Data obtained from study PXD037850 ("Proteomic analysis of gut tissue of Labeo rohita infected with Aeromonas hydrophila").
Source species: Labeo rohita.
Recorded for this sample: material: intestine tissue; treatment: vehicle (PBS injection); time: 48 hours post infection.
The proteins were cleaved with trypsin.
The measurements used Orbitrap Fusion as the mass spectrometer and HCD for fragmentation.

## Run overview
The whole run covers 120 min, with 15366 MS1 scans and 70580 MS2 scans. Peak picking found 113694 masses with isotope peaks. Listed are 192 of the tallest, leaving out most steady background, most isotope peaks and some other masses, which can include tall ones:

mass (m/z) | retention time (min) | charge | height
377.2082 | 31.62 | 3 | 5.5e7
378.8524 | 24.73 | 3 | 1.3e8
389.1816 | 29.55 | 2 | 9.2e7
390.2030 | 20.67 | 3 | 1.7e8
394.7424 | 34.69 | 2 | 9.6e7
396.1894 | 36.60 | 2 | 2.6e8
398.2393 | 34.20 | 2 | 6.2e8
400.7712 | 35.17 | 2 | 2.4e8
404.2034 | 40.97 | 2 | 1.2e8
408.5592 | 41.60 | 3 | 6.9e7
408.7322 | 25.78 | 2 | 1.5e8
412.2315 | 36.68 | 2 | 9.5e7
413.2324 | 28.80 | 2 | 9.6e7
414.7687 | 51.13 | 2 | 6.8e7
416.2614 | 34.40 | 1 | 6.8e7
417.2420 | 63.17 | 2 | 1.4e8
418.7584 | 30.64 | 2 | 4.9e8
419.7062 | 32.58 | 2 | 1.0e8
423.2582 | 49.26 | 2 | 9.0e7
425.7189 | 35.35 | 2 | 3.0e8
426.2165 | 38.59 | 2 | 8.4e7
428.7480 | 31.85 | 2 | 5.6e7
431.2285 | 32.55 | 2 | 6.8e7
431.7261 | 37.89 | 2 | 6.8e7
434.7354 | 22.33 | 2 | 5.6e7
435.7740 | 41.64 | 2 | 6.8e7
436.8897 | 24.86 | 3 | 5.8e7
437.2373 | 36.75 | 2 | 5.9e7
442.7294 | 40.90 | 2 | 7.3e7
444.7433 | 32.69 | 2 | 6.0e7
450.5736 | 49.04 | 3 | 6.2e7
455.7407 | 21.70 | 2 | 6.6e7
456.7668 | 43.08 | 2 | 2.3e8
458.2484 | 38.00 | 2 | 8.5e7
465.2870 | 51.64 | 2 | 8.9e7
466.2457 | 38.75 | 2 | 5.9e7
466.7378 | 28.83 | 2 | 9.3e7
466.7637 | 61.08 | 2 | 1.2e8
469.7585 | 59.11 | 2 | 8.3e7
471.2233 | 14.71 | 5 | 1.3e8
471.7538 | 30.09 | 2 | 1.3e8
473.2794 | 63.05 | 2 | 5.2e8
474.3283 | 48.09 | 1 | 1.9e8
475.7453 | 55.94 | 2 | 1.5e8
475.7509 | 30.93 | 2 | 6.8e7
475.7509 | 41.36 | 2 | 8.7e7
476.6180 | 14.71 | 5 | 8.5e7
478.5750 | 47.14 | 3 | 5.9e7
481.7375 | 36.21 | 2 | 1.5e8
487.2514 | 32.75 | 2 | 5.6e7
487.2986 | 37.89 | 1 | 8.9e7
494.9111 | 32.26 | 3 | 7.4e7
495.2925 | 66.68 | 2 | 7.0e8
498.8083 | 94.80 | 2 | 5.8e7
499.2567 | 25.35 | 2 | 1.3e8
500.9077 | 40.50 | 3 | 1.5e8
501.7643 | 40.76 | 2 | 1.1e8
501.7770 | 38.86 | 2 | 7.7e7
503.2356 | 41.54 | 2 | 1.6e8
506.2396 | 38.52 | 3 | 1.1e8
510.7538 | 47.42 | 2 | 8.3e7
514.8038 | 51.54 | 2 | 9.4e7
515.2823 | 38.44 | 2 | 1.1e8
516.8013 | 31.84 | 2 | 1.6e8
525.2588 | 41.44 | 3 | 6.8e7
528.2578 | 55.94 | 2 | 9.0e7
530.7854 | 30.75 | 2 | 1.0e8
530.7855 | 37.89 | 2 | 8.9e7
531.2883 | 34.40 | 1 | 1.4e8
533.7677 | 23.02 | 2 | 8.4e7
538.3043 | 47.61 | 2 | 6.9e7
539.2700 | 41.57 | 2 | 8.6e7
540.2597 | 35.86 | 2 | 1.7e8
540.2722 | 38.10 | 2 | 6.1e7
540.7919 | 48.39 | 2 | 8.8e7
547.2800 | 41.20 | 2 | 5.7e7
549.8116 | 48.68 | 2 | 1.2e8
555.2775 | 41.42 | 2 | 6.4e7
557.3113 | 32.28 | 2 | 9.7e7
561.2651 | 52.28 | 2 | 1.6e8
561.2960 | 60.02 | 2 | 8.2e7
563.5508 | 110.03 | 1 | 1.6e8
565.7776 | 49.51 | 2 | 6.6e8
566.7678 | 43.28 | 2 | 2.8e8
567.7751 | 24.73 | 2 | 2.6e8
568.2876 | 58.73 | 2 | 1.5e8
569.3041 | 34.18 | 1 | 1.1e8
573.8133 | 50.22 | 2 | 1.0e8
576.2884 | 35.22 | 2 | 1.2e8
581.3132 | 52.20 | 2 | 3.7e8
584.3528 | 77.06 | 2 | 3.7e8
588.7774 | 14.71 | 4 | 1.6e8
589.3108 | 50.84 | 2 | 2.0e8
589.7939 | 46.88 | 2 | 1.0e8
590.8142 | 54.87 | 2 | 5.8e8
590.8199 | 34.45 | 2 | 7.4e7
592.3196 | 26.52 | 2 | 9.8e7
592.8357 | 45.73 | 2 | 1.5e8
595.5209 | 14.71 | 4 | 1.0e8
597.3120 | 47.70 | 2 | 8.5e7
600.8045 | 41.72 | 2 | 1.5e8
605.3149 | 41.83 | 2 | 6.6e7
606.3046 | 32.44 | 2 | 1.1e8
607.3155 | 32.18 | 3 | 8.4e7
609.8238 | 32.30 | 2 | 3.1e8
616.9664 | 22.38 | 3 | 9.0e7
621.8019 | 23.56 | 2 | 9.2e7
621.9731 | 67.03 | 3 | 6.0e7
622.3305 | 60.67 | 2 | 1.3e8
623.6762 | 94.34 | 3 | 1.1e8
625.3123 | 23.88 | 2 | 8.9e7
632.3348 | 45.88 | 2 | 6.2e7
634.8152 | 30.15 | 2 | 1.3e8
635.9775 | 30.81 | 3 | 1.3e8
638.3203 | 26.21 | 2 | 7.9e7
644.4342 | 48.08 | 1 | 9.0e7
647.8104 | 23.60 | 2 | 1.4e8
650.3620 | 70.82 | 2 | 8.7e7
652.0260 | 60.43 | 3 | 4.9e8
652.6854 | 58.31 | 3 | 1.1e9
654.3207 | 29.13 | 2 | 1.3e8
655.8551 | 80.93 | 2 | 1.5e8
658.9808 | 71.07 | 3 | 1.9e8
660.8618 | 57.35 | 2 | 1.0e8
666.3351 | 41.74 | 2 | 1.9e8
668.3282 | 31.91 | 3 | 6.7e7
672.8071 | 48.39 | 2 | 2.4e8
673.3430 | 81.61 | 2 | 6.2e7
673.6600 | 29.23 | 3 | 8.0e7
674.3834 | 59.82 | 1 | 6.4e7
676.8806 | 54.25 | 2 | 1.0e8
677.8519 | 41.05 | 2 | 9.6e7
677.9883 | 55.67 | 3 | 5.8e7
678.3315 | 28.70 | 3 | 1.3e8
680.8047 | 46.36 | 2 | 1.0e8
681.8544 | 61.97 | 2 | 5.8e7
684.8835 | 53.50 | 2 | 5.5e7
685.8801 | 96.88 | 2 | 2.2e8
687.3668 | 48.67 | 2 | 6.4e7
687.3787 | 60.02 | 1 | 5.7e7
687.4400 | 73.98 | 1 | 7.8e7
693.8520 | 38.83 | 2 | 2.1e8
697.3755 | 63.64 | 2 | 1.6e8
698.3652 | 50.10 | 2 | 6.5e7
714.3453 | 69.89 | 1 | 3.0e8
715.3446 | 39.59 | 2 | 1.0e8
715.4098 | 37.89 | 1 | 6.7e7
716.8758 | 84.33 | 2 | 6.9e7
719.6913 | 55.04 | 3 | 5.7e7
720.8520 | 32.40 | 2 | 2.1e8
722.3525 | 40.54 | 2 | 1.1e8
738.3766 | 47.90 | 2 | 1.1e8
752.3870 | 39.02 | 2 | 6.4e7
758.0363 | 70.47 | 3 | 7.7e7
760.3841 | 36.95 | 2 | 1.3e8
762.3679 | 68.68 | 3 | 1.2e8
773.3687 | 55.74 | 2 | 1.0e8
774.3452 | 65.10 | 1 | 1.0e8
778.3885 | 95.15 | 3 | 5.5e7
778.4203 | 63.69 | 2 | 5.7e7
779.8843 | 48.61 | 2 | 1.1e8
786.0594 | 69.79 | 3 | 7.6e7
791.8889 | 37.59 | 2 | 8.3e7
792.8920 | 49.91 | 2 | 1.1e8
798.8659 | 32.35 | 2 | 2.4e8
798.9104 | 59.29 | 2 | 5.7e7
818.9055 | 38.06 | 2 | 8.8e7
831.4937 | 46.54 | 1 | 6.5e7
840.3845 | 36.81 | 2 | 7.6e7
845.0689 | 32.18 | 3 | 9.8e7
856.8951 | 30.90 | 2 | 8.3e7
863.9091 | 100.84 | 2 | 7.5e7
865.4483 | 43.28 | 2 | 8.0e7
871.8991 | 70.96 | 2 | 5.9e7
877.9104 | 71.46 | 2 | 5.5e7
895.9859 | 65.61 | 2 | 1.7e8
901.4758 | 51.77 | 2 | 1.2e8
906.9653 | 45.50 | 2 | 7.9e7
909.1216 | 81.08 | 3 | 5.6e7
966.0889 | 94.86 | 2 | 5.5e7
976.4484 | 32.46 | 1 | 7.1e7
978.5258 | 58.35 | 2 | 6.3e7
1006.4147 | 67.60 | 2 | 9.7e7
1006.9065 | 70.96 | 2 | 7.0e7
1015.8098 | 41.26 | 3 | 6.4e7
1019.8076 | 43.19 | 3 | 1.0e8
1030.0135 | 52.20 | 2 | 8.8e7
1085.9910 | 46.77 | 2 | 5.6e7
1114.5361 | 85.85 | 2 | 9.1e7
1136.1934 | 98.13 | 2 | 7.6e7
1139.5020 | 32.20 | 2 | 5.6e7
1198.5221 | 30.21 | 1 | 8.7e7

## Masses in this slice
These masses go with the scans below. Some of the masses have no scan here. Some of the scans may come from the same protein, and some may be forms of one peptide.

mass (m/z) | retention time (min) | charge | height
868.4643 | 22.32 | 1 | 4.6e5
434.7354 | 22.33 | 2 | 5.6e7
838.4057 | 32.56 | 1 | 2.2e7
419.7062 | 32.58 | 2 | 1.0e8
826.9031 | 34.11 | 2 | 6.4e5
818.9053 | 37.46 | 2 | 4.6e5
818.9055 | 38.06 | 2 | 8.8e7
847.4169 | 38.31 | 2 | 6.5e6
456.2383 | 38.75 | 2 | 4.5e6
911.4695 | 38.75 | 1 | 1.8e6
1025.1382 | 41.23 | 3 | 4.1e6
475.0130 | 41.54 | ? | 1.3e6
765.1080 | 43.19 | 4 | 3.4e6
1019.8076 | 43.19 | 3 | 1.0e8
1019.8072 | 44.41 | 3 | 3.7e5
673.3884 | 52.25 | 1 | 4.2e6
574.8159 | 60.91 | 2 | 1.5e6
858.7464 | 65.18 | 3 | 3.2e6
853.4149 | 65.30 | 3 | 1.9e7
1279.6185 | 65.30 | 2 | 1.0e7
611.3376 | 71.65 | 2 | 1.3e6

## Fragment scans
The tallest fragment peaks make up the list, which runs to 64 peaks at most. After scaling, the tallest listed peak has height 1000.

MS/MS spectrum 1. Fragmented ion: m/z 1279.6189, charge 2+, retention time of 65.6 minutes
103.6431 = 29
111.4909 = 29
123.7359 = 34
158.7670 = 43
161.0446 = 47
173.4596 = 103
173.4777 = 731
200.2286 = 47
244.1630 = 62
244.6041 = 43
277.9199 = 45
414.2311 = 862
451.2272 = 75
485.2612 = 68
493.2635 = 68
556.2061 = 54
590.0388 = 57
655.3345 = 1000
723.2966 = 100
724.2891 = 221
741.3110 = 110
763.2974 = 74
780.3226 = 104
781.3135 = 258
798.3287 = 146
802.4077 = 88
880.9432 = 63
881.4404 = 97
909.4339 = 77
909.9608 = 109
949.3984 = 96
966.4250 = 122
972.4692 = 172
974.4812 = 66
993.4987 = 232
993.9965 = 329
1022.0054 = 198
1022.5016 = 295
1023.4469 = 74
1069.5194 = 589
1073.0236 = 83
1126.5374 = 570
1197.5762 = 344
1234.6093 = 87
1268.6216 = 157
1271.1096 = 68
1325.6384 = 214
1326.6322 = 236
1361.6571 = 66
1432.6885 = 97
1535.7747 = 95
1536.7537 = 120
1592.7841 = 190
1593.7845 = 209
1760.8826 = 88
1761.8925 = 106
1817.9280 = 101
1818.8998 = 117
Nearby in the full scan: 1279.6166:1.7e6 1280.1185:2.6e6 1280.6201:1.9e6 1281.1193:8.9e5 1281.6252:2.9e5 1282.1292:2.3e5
Leading candidate: GADGNTGPAGPAGPLGAAGPP[Oxidation]GFP[Oxidation]GAP[Oxidation]GPK
Confidence: more likely than not
Protein: Collagen alpha-2(I) chain (H4Q32_006144, A0ABQ8LQA5), if the peptide is right
Identified fragments: 244.1630 is y2, 414.2311 is y4, 451.2272 is internal PAGPAG, 485.2612 is y5, 655.3345 is y7, 723.2966 is b9-H2O, 724.2891 is b9-NH3, 741.3110 is b9, 780.3226 is b10-H2O, 781.3135 is b10-NH3, 798.3287 is b10, 802.4077 is y8, 880.9432 is y20^2, 881.4404 is y20^2 isotope, 949.3984 is b12-NH3, 966.4250 is b12, 972.4692 is y10, 993.4987 is y23^2, 993.9965 is y23^2 isotope, 1022.0054 is y24^2, 1022.5016 is y24^2 isotope, 1023.4469 is b13, 1069.5194 is y11, 1126.5374 is y12, 1197.5762 is y13, 1268.6216 is y14, 1271.1096 is precursor-NH3^2, 1325.6384 is y15, 1326.6322 is y15 isotope, 1432.6885 is b18, 1535.7747 is y17, 1592.7841 is y18, 1593.7845 is y18 isotope, 1760.8826 is y20, 1761.8925 is y20 isotope, 1817.9280 is y21

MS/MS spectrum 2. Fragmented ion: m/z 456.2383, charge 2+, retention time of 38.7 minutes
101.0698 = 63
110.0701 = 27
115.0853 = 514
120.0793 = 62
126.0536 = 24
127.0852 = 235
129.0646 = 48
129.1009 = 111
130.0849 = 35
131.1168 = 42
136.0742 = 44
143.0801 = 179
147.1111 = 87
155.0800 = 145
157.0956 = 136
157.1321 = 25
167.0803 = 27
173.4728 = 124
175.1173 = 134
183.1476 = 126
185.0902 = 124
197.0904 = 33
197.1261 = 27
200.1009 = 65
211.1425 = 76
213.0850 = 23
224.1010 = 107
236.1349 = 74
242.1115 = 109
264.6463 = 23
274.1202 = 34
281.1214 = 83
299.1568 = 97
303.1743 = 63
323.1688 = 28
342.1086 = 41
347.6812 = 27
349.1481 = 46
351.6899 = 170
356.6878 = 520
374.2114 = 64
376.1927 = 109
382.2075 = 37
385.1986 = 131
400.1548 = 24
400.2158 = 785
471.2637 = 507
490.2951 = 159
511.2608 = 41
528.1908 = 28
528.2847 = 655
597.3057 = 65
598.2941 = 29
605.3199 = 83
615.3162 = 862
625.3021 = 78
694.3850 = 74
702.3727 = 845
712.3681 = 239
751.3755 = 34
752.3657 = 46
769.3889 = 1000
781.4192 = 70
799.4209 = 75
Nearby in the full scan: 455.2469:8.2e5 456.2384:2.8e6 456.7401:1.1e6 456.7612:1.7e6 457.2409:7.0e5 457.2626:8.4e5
Leading candidate: [Carbamyl]-VGPSGPAGAR
Confidence: highly likely
Protein: Collagen alpha-2(I) chain (H4Q32_006144, A0ABQ8LQA5)
Identified fragments: 101.0698 is internal AG-CO, 115.0853 is a1, 127.0852 is internal GP-CO, 129.0646 is internal AG, 143.0801 is b1, 155.0800 is internal GP, 157.0956 is internal PS-CO, 167.0803 is internal PS-H2O, 175.1173 is y1, 185.0902 is internal PS, 200.1009 is b2, 224.1010 is internal GPS-H2O, 236.1349 is y5^2, 242.1115 is internal GPS, 264.6463 is y6^2, 299.1568 is y7-H2O^2, 303.1743 is y3, 347.6812 is y8-H2O^2, 356.6878 is y8^2, 374.2114 is y4, 376.1927 is y9-H2O^2, 385.1986 is y9^2, 471.2637 is y5, 511.2608 is y6-NH3, 528.2847 is y6, 597.3057 is y7-H2O, 598.2941 is y7-NH3, 615.3162 is y7, 712.3681 is y8, 751.3755 is y9-H2O, 752.3657 is y9-NH3, 769.3889 is y9

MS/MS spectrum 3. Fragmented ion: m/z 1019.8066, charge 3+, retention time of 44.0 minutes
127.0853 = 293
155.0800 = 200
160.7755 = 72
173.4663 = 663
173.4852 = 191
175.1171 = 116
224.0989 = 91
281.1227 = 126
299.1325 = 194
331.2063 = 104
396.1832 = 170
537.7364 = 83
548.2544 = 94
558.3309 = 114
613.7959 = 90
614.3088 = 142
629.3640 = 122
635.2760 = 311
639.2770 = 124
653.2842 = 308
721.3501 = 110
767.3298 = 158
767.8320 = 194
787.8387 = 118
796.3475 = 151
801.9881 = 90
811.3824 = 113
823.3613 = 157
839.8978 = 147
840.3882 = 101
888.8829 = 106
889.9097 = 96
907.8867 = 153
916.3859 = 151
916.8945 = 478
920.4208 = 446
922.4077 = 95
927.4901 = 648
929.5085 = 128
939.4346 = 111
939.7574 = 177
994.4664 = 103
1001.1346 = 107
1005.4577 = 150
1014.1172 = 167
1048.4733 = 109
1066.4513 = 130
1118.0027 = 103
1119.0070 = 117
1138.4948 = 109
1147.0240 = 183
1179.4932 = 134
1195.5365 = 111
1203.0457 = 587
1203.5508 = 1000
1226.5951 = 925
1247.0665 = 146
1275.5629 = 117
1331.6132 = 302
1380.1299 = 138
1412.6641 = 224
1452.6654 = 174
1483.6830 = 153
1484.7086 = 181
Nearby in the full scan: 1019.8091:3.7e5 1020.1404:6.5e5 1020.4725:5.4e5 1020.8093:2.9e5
Leading candidate: GPSGPP[Oxidation]GSP[Oxidation]GPQGFQGHAGEP[Oxidation]GEP[Oxidation]GQAGAVGVR
Confidence: less likely
Protein: Collagen alpha-2(I) chain (H4Q32_006144, A0ABQ8LQA5), if the peptide is right
Identified fragments: 127.0853 is a2, 155.0800 is b2, 175.1171 is y1, 224.0989 is b3-H2O, 281.1227 is b4-H2O, 299.1325 is b4, 331.2063 is y3, 396.1832 is b5, 548.2544 is b7-H2O, 558.3309 is y6, 613.7959 is y13^2, 629.3640 is y7, 635.2760 is b8-H2O, 653.2842 is b8, 787.8387 is b17^2, 823.3613 is b10, 907.8867 is b20-NH3^2, 916.3859 is b20^2, 920.4208 is b11, 927.4901 is y10, 939.4346 is y30^3, 1005.4577 is y21^2, 1014.1172 is precursor-NH3^3, 1048.4733 is b12, 1118.0027 is y23^2, 1203.0457 is y25^2, 1203.5508 is y25^2 isotope, 1226.5951 is y13, 1331.6132 is y28^2, 1380.1299 is y29^2, 1412.6641 is y15, 1483.6830 is y16

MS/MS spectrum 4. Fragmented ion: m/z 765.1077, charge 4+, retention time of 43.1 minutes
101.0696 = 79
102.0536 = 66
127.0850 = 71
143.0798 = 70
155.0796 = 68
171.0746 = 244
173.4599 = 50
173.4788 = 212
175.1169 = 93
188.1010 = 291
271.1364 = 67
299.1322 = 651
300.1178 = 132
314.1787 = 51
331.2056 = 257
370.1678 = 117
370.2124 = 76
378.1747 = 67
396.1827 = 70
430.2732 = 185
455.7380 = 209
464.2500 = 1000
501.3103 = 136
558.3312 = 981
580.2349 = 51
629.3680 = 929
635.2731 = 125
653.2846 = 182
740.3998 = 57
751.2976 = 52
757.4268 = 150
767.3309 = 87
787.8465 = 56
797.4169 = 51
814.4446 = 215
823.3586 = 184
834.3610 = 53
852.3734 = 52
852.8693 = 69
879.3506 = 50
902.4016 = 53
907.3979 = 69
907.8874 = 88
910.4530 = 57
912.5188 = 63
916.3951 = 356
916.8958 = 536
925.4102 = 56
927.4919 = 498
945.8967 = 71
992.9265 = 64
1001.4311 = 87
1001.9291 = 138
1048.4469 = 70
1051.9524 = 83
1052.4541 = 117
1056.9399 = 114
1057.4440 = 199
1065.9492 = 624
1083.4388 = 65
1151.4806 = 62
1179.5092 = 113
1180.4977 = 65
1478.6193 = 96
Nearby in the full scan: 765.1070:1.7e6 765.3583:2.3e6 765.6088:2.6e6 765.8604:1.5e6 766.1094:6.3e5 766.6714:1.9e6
Leading candidate: GPSGPP[Oxidation]GSP[Oxidation]GPQGFQGHAGEP[Oxidation]GEP[Oxidation]GQAGAVGVR
Confidence: more likely than not
Protein: Collagen alpha-2(I) chain (H4Q32_006144, A0ABQ8LQA5), if the peptide is right
Identified fragments: 101.0696 is Imm-Q, 102.0536 is Imm-E, 127.0850 is a2, 143.0798 is internal P[Oxidation]G-CO, 155.0796 is b2, 171.0746 is internal P[Oxidation]G, 175.1169 is y1, 271.1364 is a4, 299.1322 is b4, 300.1178 is internal GEP[Oxidation], 314.1787 is y3-NH3, 331.2056 is y3, 370.1678 is internal P[Oxidation]GQA, 378.1747 is b5-H2O, 396.1827 is b5, 430.2732 is y4, 455.7380 is y10-NH3^2, 464.2500 is y10^2, 501.3103 is y5, 558.3312 is y6, 629.3680 is y7, 635.2731 is b8-H2O, 653.2846 is b8, 740.3998 is y8-NH3, 757.4268 is y8, 787.8465 is b17^2, 797.4169 is y9-NH3, 814.4446 is y9, 823.3586 is b10, 907.3979 is b20-H2O^2, 907.8874 is b20-NH3^2, 916.3951 is b20^2, 916.8958 is b20^2 isotope, 927.4919 is y10, 1001.4311 is b22^2, 1001.9291 is b22^2 isotope, 1056.9399 is b23-H2O^2, 1057.4440 is b23-NH3^2, 1065.9492 is b23^2

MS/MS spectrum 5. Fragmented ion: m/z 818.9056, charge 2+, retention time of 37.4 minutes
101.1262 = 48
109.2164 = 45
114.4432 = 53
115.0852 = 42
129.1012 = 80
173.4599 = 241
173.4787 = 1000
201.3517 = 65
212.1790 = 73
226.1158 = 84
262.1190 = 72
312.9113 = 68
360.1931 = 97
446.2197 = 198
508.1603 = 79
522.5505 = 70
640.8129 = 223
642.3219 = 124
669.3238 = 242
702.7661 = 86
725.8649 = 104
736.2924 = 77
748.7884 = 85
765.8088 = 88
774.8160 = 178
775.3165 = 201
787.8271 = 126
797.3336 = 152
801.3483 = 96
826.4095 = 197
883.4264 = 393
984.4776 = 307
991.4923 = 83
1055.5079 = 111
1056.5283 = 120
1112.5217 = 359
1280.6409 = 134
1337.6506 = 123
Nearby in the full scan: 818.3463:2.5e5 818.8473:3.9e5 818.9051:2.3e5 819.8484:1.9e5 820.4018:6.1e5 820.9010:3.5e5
Leading candidate: GEIGPAGATGPSGPQGQR
Confidence: almost certain
Protein: Collagen alpha-2(I) chain (H4Q32_006144, A0ABQ8LQA5)
Identified fragments: 226.1158 is internal GPA, 360.1931 is y3, 640.8129 is y14^2, 642.3219 is y6, 669.3238 is y15^2, 725.8649 is y16^2, 826.4095 is y8, 883.4264 is y9, 984.4776 is y10, 1055.5079 is y11, 1112.5217 is y12, 1280.6409 is y14, 1337.6506 is y15

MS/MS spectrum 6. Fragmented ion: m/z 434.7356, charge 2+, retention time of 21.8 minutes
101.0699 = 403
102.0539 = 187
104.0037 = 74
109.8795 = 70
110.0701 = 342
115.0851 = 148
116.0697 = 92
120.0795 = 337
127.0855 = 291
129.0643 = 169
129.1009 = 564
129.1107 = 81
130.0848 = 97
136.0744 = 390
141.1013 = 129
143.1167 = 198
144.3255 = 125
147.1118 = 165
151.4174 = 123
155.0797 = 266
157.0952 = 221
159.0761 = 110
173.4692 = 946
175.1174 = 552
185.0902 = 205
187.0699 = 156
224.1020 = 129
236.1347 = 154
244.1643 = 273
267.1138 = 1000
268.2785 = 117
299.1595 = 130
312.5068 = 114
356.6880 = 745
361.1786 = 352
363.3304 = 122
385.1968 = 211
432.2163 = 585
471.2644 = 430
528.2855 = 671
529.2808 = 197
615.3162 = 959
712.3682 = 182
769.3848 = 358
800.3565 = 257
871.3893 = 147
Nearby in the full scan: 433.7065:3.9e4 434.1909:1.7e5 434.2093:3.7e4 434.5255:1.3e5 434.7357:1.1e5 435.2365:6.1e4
Against scan 2, the neutral mass is about 43.01 Da lighter. Shared peaks include scan 2's y5, y5^2, y6, y7, y8, y8^2, y9 and y9^2. Moved by the same mass: scan 2's b2 to 157.0952.
Leading candidate: VGPSGPAGAR
Confidence: almost certain
Protein: Collagen alpha-2(I) chain (H4Q32_006144, A0ABQ8LQA5)
Identified fragments: 129.1009 is a2, 129.1107 is Imm-R, 157.0952 is b2, 175.1174 is y1, 236.1347 is y5^2, 299.1595 is y7-H2O^2, 356.6880 is y8^2, 385.1968 is y9^2, 471.2644 is y5, 528.2855 is y6, 615.3162 is y7, 712.3682 is y8, 769.3848 is y9

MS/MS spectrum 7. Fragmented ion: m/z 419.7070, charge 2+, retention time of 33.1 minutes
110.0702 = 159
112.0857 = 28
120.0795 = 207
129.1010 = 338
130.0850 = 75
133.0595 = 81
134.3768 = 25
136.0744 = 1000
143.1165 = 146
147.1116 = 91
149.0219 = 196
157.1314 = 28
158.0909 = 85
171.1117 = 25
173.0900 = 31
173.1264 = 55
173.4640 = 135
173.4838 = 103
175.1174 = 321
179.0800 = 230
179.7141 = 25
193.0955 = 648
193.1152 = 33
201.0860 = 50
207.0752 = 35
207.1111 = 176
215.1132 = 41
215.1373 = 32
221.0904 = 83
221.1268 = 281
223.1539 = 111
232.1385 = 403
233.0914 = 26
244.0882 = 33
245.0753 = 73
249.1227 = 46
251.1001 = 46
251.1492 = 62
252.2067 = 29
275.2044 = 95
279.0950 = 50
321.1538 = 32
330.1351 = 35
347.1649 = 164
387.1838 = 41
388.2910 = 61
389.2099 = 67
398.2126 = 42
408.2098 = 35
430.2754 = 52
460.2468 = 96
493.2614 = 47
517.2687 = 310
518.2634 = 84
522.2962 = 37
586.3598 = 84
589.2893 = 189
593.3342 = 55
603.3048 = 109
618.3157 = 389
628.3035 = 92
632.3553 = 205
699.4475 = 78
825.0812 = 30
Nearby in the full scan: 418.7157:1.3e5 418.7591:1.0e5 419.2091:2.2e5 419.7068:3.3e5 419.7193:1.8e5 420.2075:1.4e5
Leading candidate: GYTGLDGR
Confidence: almost certain
Protein: Collagen alpha-2(I) chain (H4Q32_006144, A0ABQ8LQA5)
Identified fragments: 112.0857 is Imm-R-NH3, 136.0744 is Imm-Y, 143.1165 is internal GL-CO, 158.0909 is y1-NH3, 171.1117 is internal GL, 175.1174 is y1, 193.0955 is a2, 215.1132 is y2-NH3, 221.0904 is b2, 232.1385 is y2, 330.1351 is y3-NH3, 347.1649 is y3, 387.1838 is internal TGLD, 460.2468 is y4, 517.2687 is y5, 618.3157 is y6

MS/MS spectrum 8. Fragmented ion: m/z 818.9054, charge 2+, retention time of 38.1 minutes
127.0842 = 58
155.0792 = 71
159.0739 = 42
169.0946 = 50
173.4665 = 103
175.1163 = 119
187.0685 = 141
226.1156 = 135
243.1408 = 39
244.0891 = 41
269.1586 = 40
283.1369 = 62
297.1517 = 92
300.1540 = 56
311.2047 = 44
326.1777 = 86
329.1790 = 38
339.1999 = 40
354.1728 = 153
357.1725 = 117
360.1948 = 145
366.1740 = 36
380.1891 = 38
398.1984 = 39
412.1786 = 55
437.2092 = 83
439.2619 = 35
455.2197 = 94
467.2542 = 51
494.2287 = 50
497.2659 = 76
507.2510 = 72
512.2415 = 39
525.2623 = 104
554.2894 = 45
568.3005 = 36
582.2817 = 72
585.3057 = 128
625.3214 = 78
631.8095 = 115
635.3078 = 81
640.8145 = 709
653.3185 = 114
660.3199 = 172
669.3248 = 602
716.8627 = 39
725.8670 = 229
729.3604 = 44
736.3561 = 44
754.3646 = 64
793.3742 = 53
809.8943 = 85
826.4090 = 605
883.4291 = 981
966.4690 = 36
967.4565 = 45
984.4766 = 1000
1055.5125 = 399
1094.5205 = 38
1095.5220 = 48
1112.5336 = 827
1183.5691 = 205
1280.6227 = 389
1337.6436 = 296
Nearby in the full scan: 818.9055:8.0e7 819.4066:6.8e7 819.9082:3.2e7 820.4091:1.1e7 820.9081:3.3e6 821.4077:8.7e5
The same precursor as scan 5. The peaks in common include scan 5's y10, y11, y12, y14, y14^2, y15, y15^2 and y16^2.
Leading candidate: GEIGPAGATGPSGPQGQR
Confidence: almost certain
Protein: Collagen alpha-2(I) chain (H4Q32_006144, A0ABQ8LQA5)
Identified fragments: 127.0842 is internal GP-CO, 155.0792 is internal GP, 159.0739 is a2, 169.0946 is internal PA, 175.1163 is y1, 187.0685 is b2, 226.1156 is internal PQ, 283.1369 is internal GPQ, 297.1517 is internal PAGA, 300.1540 is b3, 329.1790 is a4, 339.1999 is internal IGPA, 357.1725 is b4, 360.1948 is y3, 398.1984 is internal PAGAT, 455.2197 is internal PAGATG, 497.2659 is a6, 507.2510 is b6-H2O, 525.2623 is b6, 554.2894 is a7, 582.2817 is b7, 585.3057 is y5, 625.3214 is a8, 631.8095 is y14-H2O^2, 635.3078 is b8-H2O, 640.8145 is y14^2, 653.3185 is b8, 660.3199 is y15-H2O^2, 669.3248 is y15^2, 716.8627 is y16-H2O^2, 725.8670 is y16^2, 729.3604 is y7, 736.3561 is b9-H2O, 754.3646 is b9, 793.3742 is b10-H2O, 809.8943 is precursor-H2O^2, 826.4090 is y8, 883.4291 is y9, 966.4690 is y10-H2O, 967.4565 is y10-NH3, 984.4766 is y10, 1055.5125 is y11, 1094.5205 is y12-H2O, 1095.5220 is y12-H2O isotope, 1112.5336 is y12, 1183.5691 is y13, 1280.6227 is y14, 1337.6436 is y15

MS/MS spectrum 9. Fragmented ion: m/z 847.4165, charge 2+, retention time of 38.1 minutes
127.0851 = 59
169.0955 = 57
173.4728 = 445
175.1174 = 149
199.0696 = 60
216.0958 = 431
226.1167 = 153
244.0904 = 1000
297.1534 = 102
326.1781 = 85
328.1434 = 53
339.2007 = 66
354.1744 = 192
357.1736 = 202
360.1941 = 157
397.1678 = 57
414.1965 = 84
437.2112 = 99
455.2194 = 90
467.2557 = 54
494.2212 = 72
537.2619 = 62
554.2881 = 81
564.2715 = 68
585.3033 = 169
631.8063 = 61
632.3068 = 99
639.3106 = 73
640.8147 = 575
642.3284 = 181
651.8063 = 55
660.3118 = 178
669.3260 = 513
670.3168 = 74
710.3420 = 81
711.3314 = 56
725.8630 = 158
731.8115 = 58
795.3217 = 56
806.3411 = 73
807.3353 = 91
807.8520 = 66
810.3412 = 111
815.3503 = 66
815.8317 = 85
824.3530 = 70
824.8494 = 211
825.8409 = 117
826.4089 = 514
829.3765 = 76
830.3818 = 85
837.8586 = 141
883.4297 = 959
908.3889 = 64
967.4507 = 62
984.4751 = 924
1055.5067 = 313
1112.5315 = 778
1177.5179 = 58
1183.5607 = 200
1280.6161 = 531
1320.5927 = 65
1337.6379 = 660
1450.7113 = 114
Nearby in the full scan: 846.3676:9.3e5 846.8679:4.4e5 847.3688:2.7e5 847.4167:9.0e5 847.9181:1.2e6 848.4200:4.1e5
Leading candidate: [Carbamidomethyl]-GEIGPAGATGPSGPQGQR
Confidence: less likely
Not ruled out: GE[Carbamidomethyl]IGPAGATGPSGPQGQR [less likely]
Protein: Collagen alpha-2(I) chain (H4Q32_006144, A0ABQ8LQA5), if the peptide is right
Identified fragments, taking the likeliest candidate: 169.0955 is internal PA, 175.1174 is y1, 216.0958 is a2, 226.1167 is internal PQ, 244.0904 is b2, 297.1534 is internal PAGA, 339.2007 is internal IGPA, 357.1736 is b3, 360.1941 is y3, 414.1965 is b4, 455.2194 is internal PAGATG, 564.2715 is b6-H2O, 585.3033 is y5, 631.8063 is y14-H2O^2, 632.3068 is y14-NH3^2, 639.3106 is b7, 640.8147 is y14^2, 642.3284 is y6, 660.3118 is y15-H2O^2, 669.3260 is y15^2, 710.3420 is b8, 725.8630 is y16^2, 826.4089 is y8, 883.4297 is y9, 967.4507 is y10-NH3, 984.4751 is y10, 1055.5067 is y11, 1112.5315 is y12, 1183.5607 is y13, 1280.6161 is y14, 1320.5927 is y15-NH3, 1337.6379 is y15, 1450.7113 is y16

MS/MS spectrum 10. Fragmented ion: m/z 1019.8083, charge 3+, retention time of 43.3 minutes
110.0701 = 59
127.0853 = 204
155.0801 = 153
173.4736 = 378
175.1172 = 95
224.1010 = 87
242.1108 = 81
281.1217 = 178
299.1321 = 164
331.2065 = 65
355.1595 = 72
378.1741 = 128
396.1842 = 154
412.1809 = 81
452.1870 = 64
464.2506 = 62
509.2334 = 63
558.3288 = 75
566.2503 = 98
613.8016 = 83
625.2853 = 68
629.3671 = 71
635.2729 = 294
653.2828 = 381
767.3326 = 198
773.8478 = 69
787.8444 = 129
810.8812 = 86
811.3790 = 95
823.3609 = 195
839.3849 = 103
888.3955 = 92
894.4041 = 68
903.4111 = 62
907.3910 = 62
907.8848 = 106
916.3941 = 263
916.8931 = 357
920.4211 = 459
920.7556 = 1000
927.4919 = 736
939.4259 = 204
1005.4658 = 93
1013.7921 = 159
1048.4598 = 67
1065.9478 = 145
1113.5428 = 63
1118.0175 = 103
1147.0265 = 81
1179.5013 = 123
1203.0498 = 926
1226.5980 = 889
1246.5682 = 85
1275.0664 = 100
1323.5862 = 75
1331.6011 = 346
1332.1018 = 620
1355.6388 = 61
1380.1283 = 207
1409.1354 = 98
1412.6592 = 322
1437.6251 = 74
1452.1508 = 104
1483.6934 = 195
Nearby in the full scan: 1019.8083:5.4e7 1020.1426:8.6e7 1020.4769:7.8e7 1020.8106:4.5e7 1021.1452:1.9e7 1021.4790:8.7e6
Leading candidate: GPSGPP[Oxidation]GSP[Oxidation]GPQGFQGHAGEP[Oxidation]GEP[Oxidation]GQAGAVGVR
Confidence: more likely than not
Not ruled out: PGSGPP[Oxidation]GSP[Oxidation]GPQGFQGHAGEP[Oxidation]GEP[Oxidation]GQAGAVGVR [less likely]
Protein: Collagen alpha-2(I) chain (H4Q32_006144, A0ABQ8LQA5), if the peptide is right
Identified fragments, taking the likeliest candidate: 110.0701 is Imm-H, 127.0853 is a2, 155.0801 is b2, 175.1172 is y1, 224.1010 is b3-H2O, 242.1108 is b3, 281.1217 is b4-H2O, 299.1321 is b4, 331.2065 is y3, 355.1595 is internal SGPP[Oxidation], 378.1741 is b5-H2O, 396.1842 is b5, 464.2506 is y10^2, 509.2334 is b6, 558.3288 is y6, 566.2503 is b7, 613.8016 is y13^2, 625.2853 is a8, 629.3671 is y7, 635.2729 is b8-H2O, 653.2828 is b8, 787.8444 is b17^2, 810.8812 is y17^2, 811.3790 is y17^2 isotope, 839.3849 is y18^2, 907.3910 is b20-H2O^2, 907.8848 is b20-NH3^2, 916.3941 is b20^2, 916.8931 is b20^2 isotope, 927.4919 is y10, 939.4259 is y30^3, 1005.4658 is y21^2, 1013.7921 is precursor-H2O^3, 1048.4598 is b12, 1065.9478 is b23^2, 1113.5428 is y12, 1118.0175 is y23^2, 1203.0498 is y25^2, 1226.5980 is y13, 1246.5682 is y26^2, 1331.6011 is y28^2, 1332.1018 is y28^2 isotope, 1355.6388 is y14, 1380.1283 is y29^2, 1412.6592 is y15, 1437.6251 is b16, 1452.1508 is y31^2, 1483.6934 is y16

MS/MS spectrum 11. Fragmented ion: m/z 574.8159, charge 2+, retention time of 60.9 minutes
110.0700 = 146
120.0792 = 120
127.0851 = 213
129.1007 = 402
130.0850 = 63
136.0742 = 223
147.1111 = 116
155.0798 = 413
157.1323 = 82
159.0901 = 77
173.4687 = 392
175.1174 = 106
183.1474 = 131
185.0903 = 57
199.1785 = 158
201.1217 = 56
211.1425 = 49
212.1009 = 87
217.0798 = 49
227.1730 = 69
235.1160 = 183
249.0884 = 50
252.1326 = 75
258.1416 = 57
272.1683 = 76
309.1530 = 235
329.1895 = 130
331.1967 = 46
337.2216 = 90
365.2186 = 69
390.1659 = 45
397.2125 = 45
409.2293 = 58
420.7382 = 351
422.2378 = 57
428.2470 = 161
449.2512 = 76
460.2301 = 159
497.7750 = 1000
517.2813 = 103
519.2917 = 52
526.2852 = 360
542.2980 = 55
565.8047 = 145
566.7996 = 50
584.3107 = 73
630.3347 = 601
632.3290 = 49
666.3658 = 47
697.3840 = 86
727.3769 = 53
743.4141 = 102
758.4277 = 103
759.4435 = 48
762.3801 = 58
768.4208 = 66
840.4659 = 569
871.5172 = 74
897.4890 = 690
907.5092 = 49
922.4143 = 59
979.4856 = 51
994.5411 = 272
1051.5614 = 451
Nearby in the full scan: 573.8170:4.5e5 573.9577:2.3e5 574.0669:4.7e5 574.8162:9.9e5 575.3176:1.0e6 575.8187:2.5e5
Leading candidate: PGPGPIGLMGPR
Confidence: almost certain
Protein: Collagen alpha-2(I) chain (H4Q32_006144, A0ABQ8LQA5)
Identified fragments: 127.0851 is a2, 155.0798 is b2, 175.1174 is y1, 183.1474 is internal PI-CO, 211.1425 is internal PI, 212.1009 is internal GPG, 252.1326 is b3, 272.1683 is y2, 309.1530 is b4, 329.1895 is y3, 420.7382 is y8^2, 422.2378 is internal PGPIG, 449.2512 is y9^2, 460.2301 is y4, 497.7750 is y10^2, 519.2917 is b6, 526.2852 is y11^2, 565.8047 is precursor-H2O^2, 630.3347 is y6, 743.4141 is y7, 840.4659 is y8, 897.4890 is y9, 994.5411 is y10, 1051.5614 is y11

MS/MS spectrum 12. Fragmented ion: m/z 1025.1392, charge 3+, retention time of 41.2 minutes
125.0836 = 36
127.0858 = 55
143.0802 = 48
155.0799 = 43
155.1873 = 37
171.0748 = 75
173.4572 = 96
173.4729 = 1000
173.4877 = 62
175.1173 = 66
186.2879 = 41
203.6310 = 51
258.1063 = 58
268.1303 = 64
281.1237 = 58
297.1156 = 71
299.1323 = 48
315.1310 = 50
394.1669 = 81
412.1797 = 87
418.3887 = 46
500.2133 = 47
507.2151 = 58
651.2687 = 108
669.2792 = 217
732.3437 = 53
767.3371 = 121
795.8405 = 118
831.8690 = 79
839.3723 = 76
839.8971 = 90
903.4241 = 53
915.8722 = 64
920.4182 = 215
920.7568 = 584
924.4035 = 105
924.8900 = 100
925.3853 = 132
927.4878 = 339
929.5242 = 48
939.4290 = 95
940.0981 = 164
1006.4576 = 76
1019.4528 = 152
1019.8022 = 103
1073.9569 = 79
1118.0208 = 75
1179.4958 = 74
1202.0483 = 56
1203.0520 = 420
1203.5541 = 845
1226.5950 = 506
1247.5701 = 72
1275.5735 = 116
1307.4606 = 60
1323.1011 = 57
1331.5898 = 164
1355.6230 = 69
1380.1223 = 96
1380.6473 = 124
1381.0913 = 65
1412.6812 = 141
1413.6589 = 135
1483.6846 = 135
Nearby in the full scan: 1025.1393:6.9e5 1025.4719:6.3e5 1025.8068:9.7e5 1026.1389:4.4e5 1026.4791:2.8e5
Leading candidate: GP[Oxidation]SGPP[Oxidation]GSP[Oxidation]GPQGFQGHAGEP[Oxidation]GEP[Oxidation]GQAGAVGVR
Confidence: less likely
Protein: Collagen alpha-2(I) chain (H4Q32_006144, A0ABQ8LQA5), if the peptide is right
Identified fragments: 143.0802 is a2, 171.0748 is b2, 175.1173 is y1, 258.1063 is b3, 297.1156 is b4-H2O, 299.1323 is internal P[Oxidation]GQ, 315.1310 is b4, 394.1669 is b5-H2O, 412.1797 is b5, 507.2151 is b6-H2O, 651.2687 is b8-H2O, 669.2792 is b8, 795.8405 is b17^2, 903.4241 is y19^2, 915.8722 is b20-NH3^2, 924.4035 is b20^2, 927.4878 is y10, 939.4290 is y30^3, 1019.4528 is precursor-NH3^3, 1073.9569 is b23^2, 1118.0208 is y23^2, 1203.0520 is y25^2, 1203.5541 is y25^2 isotope, 1226.5950 is y13, 1323.1011 is y28-NH3^2, 1331.5898 is y28^2, 1355.6230 is y14, 1380.1223 is y29^2, 1412.6812 is y15, 1483.6846 is y16

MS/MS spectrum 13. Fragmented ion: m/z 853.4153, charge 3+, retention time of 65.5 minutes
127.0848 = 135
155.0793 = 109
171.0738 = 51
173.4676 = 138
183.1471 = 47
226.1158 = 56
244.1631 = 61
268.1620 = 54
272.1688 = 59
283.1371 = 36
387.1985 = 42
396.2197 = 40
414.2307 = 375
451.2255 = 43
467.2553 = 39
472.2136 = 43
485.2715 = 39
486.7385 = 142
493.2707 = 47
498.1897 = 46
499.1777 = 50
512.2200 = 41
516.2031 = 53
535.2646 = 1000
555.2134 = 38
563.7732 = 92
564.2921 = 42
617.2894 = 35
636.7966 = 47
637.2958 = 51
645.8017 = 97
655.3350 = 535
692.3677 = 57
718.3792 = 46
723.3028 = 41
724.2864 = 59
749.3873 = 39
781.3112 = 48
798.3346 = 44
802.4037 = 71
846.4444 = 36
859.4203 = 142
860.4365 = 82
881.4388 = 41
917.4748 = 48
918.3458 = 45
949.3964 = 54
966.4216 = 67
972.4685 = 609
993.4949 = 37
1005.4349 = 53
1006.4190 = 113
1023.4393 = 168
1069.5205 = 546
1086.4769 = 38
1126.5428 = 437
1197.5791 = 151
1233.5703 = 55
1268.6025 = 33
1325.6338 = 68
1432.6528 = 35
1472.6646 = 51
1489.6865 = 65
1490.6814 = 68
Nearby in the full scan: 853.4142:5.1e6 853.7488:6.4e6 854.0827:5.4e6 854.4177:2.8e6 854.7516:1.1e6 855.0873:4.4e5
Leading candidate: GADGNTGPAGPAGPLGAAGPP[Oxidation]GFP[Oxidation]GAP[Oxidation]GPK
Confidence: more likely than not
Protein: Collagen alpha-2(I) chain (H4Q32_006144, A0ABQ8LQA5), if the peptide is right
Identified fragments: 127.0848 is internal GP-CO, 155.0793 is internal GP, 171.0738 is internal P[Oxidation]G, 226.1158 is internal GPA, 244.1631 is y2, 268.1620 is internal GPL, 283.1371 is internal GPAG, 396.2197 is y4-H2O, 414.2307 is y4, 451.2255 is internal PAGPAG, 467.2553 is internal PLGAAG, 485.2715 is y5, 486.7385 is y10^2, 493.2707 is internal PAGPLG, 498.1897 is b6-H2O, 499.1777 is b6-NH3, 516.2031 is b6, 535.2646 is y11^2, 555.2134 is b7-H2O, 563.7732 is y12^2, 655.3350 is y7, 723.3028 is b9-H2O, 724.2864 is b9-NH3, 781.3112 is b10-NH3, 798.3346 is b10, 802.4037 is y8, 859.4203 is y9, 949.3964 is b12-NH3, 966.4216 is b12, 972.4685 is y10, 993.4949 is y23^2, 1005.4349 is b13-H2O, 1006.4190 is b13-NH3, 1023.4393 is b13, 1069.5205 is y11, 1126.5428 is y12, 1197.5791 is y13, 1233.5703 is b15, 1268.6025 is y14, 1325.6338 is y15, 1472.6646 is b19-NH3, 1489.6865 is b19, 1490.6814 is b19 isotope

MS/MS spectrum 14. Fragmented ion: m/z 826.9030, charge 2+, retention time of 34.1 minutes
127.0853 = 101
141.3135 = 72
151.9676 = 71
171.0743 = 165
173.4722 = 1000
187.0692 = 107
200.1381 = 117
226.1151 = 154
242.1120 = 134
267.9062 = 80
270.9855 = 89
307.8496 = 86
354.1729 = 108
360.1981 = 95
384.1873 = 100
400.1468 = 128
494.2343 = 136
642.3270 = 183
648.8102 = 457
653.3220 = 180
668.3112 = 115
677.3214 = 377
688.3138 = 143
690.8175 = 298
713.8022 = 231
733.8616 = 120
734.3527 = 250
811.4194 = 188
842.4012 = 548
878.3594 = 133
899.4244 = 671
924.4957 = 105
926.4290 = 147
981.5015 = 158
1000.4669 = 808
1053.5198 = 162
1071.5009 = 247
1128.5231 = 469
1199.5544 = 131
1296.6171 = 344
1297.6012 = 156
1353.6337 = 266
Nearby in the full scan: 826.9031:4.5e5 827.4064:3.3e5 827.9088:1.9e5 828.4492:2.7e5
Relative to scan 5, the neutral mass is about 15.99 Da heavier. Recurring here: scan 5's y3 and y6. Moved by the same mass: that scan's y8 to 842.4012, y9 to 899.4244, y10 to 1000.4669, y11 to 1071.5009, y12 to 1128.5231.
Leading candidate: GEIGPAGATGP[Oxidation]SGPQGQR
Confidence: more likely than not
Protein: Collagen alpha-2(I) chain (H4Q32_006144, A0ABQ8LQA5), if the peptide is right
Identified fragments: 171.0743 is internal GP[Oxidation], 187.0692 is b2, 226.1151 is internal PQ, 242.1120 is internal SGP, 360.1981 is y3, 642.3270 is y6, 648.8102 is y14^2, 653.3220 is b8, 668.3112 is y15-H2O^2, 677.3214 is y15^2, 733.8616 is y16^2, 842.4012 is y8, 899.4244 is y9, 1000.4669 is y10, 1071.5009 is y11, 1128.5231 is y12, 1199.5544 is y13, 1296.6171 is y14, 1353.6337 is y15

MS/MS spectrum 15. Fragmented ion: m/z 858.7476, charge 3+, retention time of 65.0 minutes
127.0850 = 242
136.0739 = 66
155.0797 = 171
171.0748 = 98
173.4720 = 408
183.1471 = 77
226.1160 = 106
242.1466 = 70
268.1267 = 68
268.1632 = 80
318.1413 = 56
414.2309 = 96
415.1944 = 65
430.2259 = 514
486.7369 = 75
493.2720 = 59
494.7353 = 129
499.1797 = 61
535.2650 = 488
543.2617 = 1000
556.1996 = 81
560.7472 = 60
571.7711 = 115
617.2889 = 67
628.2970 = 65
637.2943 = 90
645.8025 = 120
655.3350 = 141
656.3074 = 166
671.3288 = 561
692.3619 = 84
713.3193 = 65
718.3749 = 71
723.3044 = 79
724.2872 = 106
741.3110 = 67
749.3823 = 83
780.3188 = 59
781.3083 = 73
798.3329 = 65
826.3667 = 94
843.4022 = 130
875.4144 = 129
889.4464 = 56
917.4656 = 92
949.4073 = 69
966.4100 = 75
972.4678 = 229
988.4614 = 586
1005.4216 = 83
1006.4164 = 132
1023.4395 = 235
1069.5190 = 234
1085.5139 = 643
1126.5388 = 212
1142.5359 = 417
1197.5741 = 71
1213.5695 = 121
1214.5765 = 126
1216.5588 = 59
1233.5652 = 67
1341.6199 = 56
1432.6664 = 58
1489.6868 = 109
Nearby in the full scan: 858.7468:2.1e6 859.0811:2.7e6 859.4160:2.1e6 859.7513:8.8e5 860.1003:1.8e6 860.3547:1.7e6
Leading candidate: GADGNTGPAGPAGPLGAAGPP[Oxidation]GFP[Oxidation]GAP[Oxidation]GP[Oxidation]K
Confidence: about even
Protein: Collagen alpha-2(I) chain (H4Q32_006144, A0ABQ8LQA5), if the peptide is right
Identified fragments: 127.0850 is internal GP-CO, 155.0797 is internal GP, 171.0748 is internal P[Oxidation]G, 226.1160 is internal GPA, 242.1466 is y2-H2O, 268.1267 is internal GPP[Oxidation], 268.1632 is internal GPL, 318.1413 is internal P[Oxidation]GF, 415.1944 is internal PP[Oxidation]GF, 430.2259 is y4, 493.2720 is internal PAGPLG, 494.7353 is y10^2, 543.2617 is y11^2, 556.1996 is b7-NH3, 571.7711 is y12^2, 671.3288 is y7, 723.3044 is b9-H2O, 724.2872 is b9-NH3, 741.3110 is b9, 780.3188 is b10-H2O, 781.3083 is b10-NH3, 798.3329 is b10, 875.4144 is y9, 966.4100 is b12, 988.4614 is y10, 1005.4216 is b13-H2O, 1006.4164 is b13-NH3, 1023.4395 is b13, 1085.5139 is y11, 1142.5359 is y12, 1213.5695 is y13, 1214.5765 is y28-H2O^2, 1216.5588 is b15-NH3, 1233.5652 is b15, 1341.6199 is y15, 1432.6664 is b18, 1489.6868 is b19

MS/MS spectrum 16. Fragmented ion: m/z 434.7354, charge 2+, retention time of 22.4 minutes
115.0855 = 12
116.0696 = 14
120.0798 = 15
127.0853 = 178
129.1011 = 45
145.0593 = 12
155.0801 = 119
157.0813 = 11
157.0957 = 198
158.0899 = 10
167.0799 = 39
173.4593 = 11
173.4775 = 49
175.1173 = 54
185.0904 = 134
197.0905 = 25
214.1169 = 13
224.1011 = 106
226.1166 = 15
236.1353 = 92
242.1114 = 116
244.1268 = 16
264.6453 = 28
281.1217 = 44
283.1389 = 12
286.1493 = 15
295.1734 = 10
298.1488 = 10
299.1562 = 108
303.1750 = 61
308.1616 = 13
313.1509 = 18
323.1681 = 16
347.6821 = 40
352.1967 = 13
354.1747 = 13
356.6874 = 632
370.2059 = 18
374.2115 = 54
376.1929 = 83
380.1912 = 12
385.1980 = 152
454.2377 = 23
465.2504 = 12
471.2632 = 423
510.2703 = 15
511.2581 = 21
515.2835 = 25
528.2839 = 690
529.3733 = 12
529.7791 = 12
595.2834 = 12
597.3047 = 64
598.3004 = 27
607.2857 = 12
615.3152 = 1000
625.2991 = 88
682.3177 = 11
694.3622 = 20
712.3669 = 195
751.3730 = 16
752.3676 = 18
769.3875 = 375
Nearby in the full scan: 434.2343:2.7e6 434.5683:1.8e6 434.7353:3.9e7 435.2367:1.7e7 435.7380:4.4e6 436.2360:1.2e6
Same precursor as scan 6. The peaks in common include that scan's y5, y5^2, y6, y7, y8, y8^2, y9 and y9^2.
Leading candidate: VGPSGPAGAR
Confidence: almost certain
Protein: Collagen alpha-2(I) chain (H4Q32_006144, A0ABQ8LQA5)
Identified fragments: 127.0853 is internal GP-CO, 129.1011 is a2, 145.0593 is internal SG, 155.0801 is internal GP, 157.0957 is b2, 158.0899 is y1-NH3, 167.0799 is internal PS-H2O, 175.1173 is y1, 185.0904 is internal PS, 224.1011 is internal GPS-H2O, 226.1166 is internal GPA, 236.1353 is y5^2, 242.1114 is internal GPS, 264.6453 is y6^2, 283.1389 is internal GPAG, 286.1493 is y3-NH3, 299.1562 is y7-H2O^2, 303.1750 is y3, 308.1616 is y7^2, 323.1681 is b4-H2O, 347.6821 is y8-H2O^2, 356.6874 is y8^2, 374.2115 is y4, 376.1929 is y9-H2O^2, 380.1912 is b5-H2O, 385.1980 is y9^2, 454.2377 is y5-NH3, 471.2632 is y5, 511.2581 is y6-NH3, 528.2839 is y6, 597.3047 is y7-H2O, 615.3152 is y7, 694.3622 is y8-H2O, 712.3669 is y8, 751.3730 is y9-H2O, 752.3676 is y9-NH3, 769.3875 is y9

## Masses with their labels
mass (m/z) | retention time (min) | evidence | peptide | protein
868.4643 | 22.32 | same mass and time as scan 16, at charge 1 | VGPSGPAGAR | Collagen alpha-2(I) chain (A0ABQ8LQA5)
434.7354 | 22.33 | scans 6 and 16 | VGPSGPAGAR | Collagen alpha-2(I) chain (A0ABQ8LQA5)
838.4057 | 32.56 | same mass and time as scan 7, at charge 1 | GYTGLDGR | Collagen alpha-2(I) chain (A0ABQ8LQA5)
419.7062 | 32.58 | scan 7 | GYTGLDGR | Collagen alpha-2(I) chain (A0ABQ8LQA5)
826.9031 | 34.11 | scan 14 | GEIGPAGATGP[Oxidation]SGPQGQR (uncertain) | Collagen alpha-2(I) chain (A0ABQ8LQA5), if the peptide is right
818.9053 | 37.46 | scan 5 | GEIGPAGATGPSGPQGQR | Collagen alpha-2(I) chain (A0ABQ8LQA5)
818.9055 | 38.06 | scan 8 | GEIGPAGATGPSGPQGQR | Collagen alpha-2(I) chain (A0ABQ8LQA5)
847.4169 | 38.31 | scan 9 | [Carbamidomethyl]-GEIGPAGATGPSGPQGQR (only a guess) | Collagen alpha-2(I) chain (A0ABQ8LQA5), if the peptide is right
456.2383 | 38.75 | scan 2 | [Carbamyl]-VGPSGPAGAR | Collagen alpha-2(I) chain (A0ABQ8LQA5)
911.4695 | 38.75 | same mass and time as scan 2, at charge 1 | [Carbamyl]-VGPSGPAGAR | Collagen alpha-2(I) chain (A0ABQ8LQA5)
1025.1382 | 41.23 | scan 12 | GP[Oxidation]SGPP[Oxidation]GSP[Oxidation]GPQGFQGHAGEP[Oxidation]GEP[Oxidation]GQAGAVGVR (only a guess) | Collagen alpha-2(I) chain (A0ABQ8LQA5), if the peptide is right
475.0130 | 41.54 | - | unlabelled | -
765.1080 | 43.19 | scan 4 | GPSGPP[Oxidation]GSP[Oxidation]GPQGFQGHAGEP[Oxidation]GEP[Oxidation]GQAGAVGVR (uncertain) | Collagen alpha-2(I) chain (A0ABQ8LQA5), if the peptide is right
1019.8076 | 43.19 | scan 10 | GPSGPP[Oxidation]GSP[Oxidation]GPQGFQGHAGEP[Oxidation]GEP[Oxidation]GQAGAVGVR (uncertain) | Collagen alpha-2(I) chain (A0ABQ8LQA5), if the peptide is right
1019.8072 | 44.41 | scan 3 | GPSGPP[Oxidation]GSP[Oxidation]GPQGFQGHAGEP[Oxidation]GEP[Oxidation]GQAGAVGVR (only a guess) | Collagen alpha-2(I) chain (A0ABQ8LQA5), if the peptide is right
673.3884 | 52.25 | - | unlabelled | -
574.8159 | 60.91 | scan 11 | PGPGPIGLMGPR | Collagen alpha-2(I) chain (A0ABQ8LQA5)
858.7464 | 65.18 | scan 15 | GADGNTGPAGPAGPLGAAGPP[Oxidation]GFP[Oxidation]GAP[Oxidation]GP[Oxidation]K (only a guess) | Collagen alpha-2(I) chain (A0ABQ8LQA5), if the peptide is right
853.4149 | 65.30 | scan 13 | GADGNTGPAGPAGPLGAAGPP[Oxidation]GFP[Oxidation]GAP[Oxidation]GPK (uncertain) | Collagen alpha-2(I) chain (A0ABQ8LQA5), if the peptide is right
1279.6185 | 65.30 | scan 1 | GADGNTGPAGPAGPLGAAGPP[Oxidation]GFP[Oxidation]GAP[Oxidation]GPK (uncertain) | Collagen alpha-2(I) chain (A0ABQ8LQA5), if the peptide is right
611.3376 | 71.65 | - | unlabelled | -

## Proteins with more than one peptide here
- Scans 2, 5, 6, 7, 8, 11 and 16: 4 peptides of Collagen alpha-2(I) chain (H4Q32_006144, A0ABQ8LQA5). These scans cover residues 83-94, 176-183, 220-229 and 260-277 of its 1357 residues. Scans 1, 3, 4, 9, 10, 12, 13, 14 and 15 may belong here too.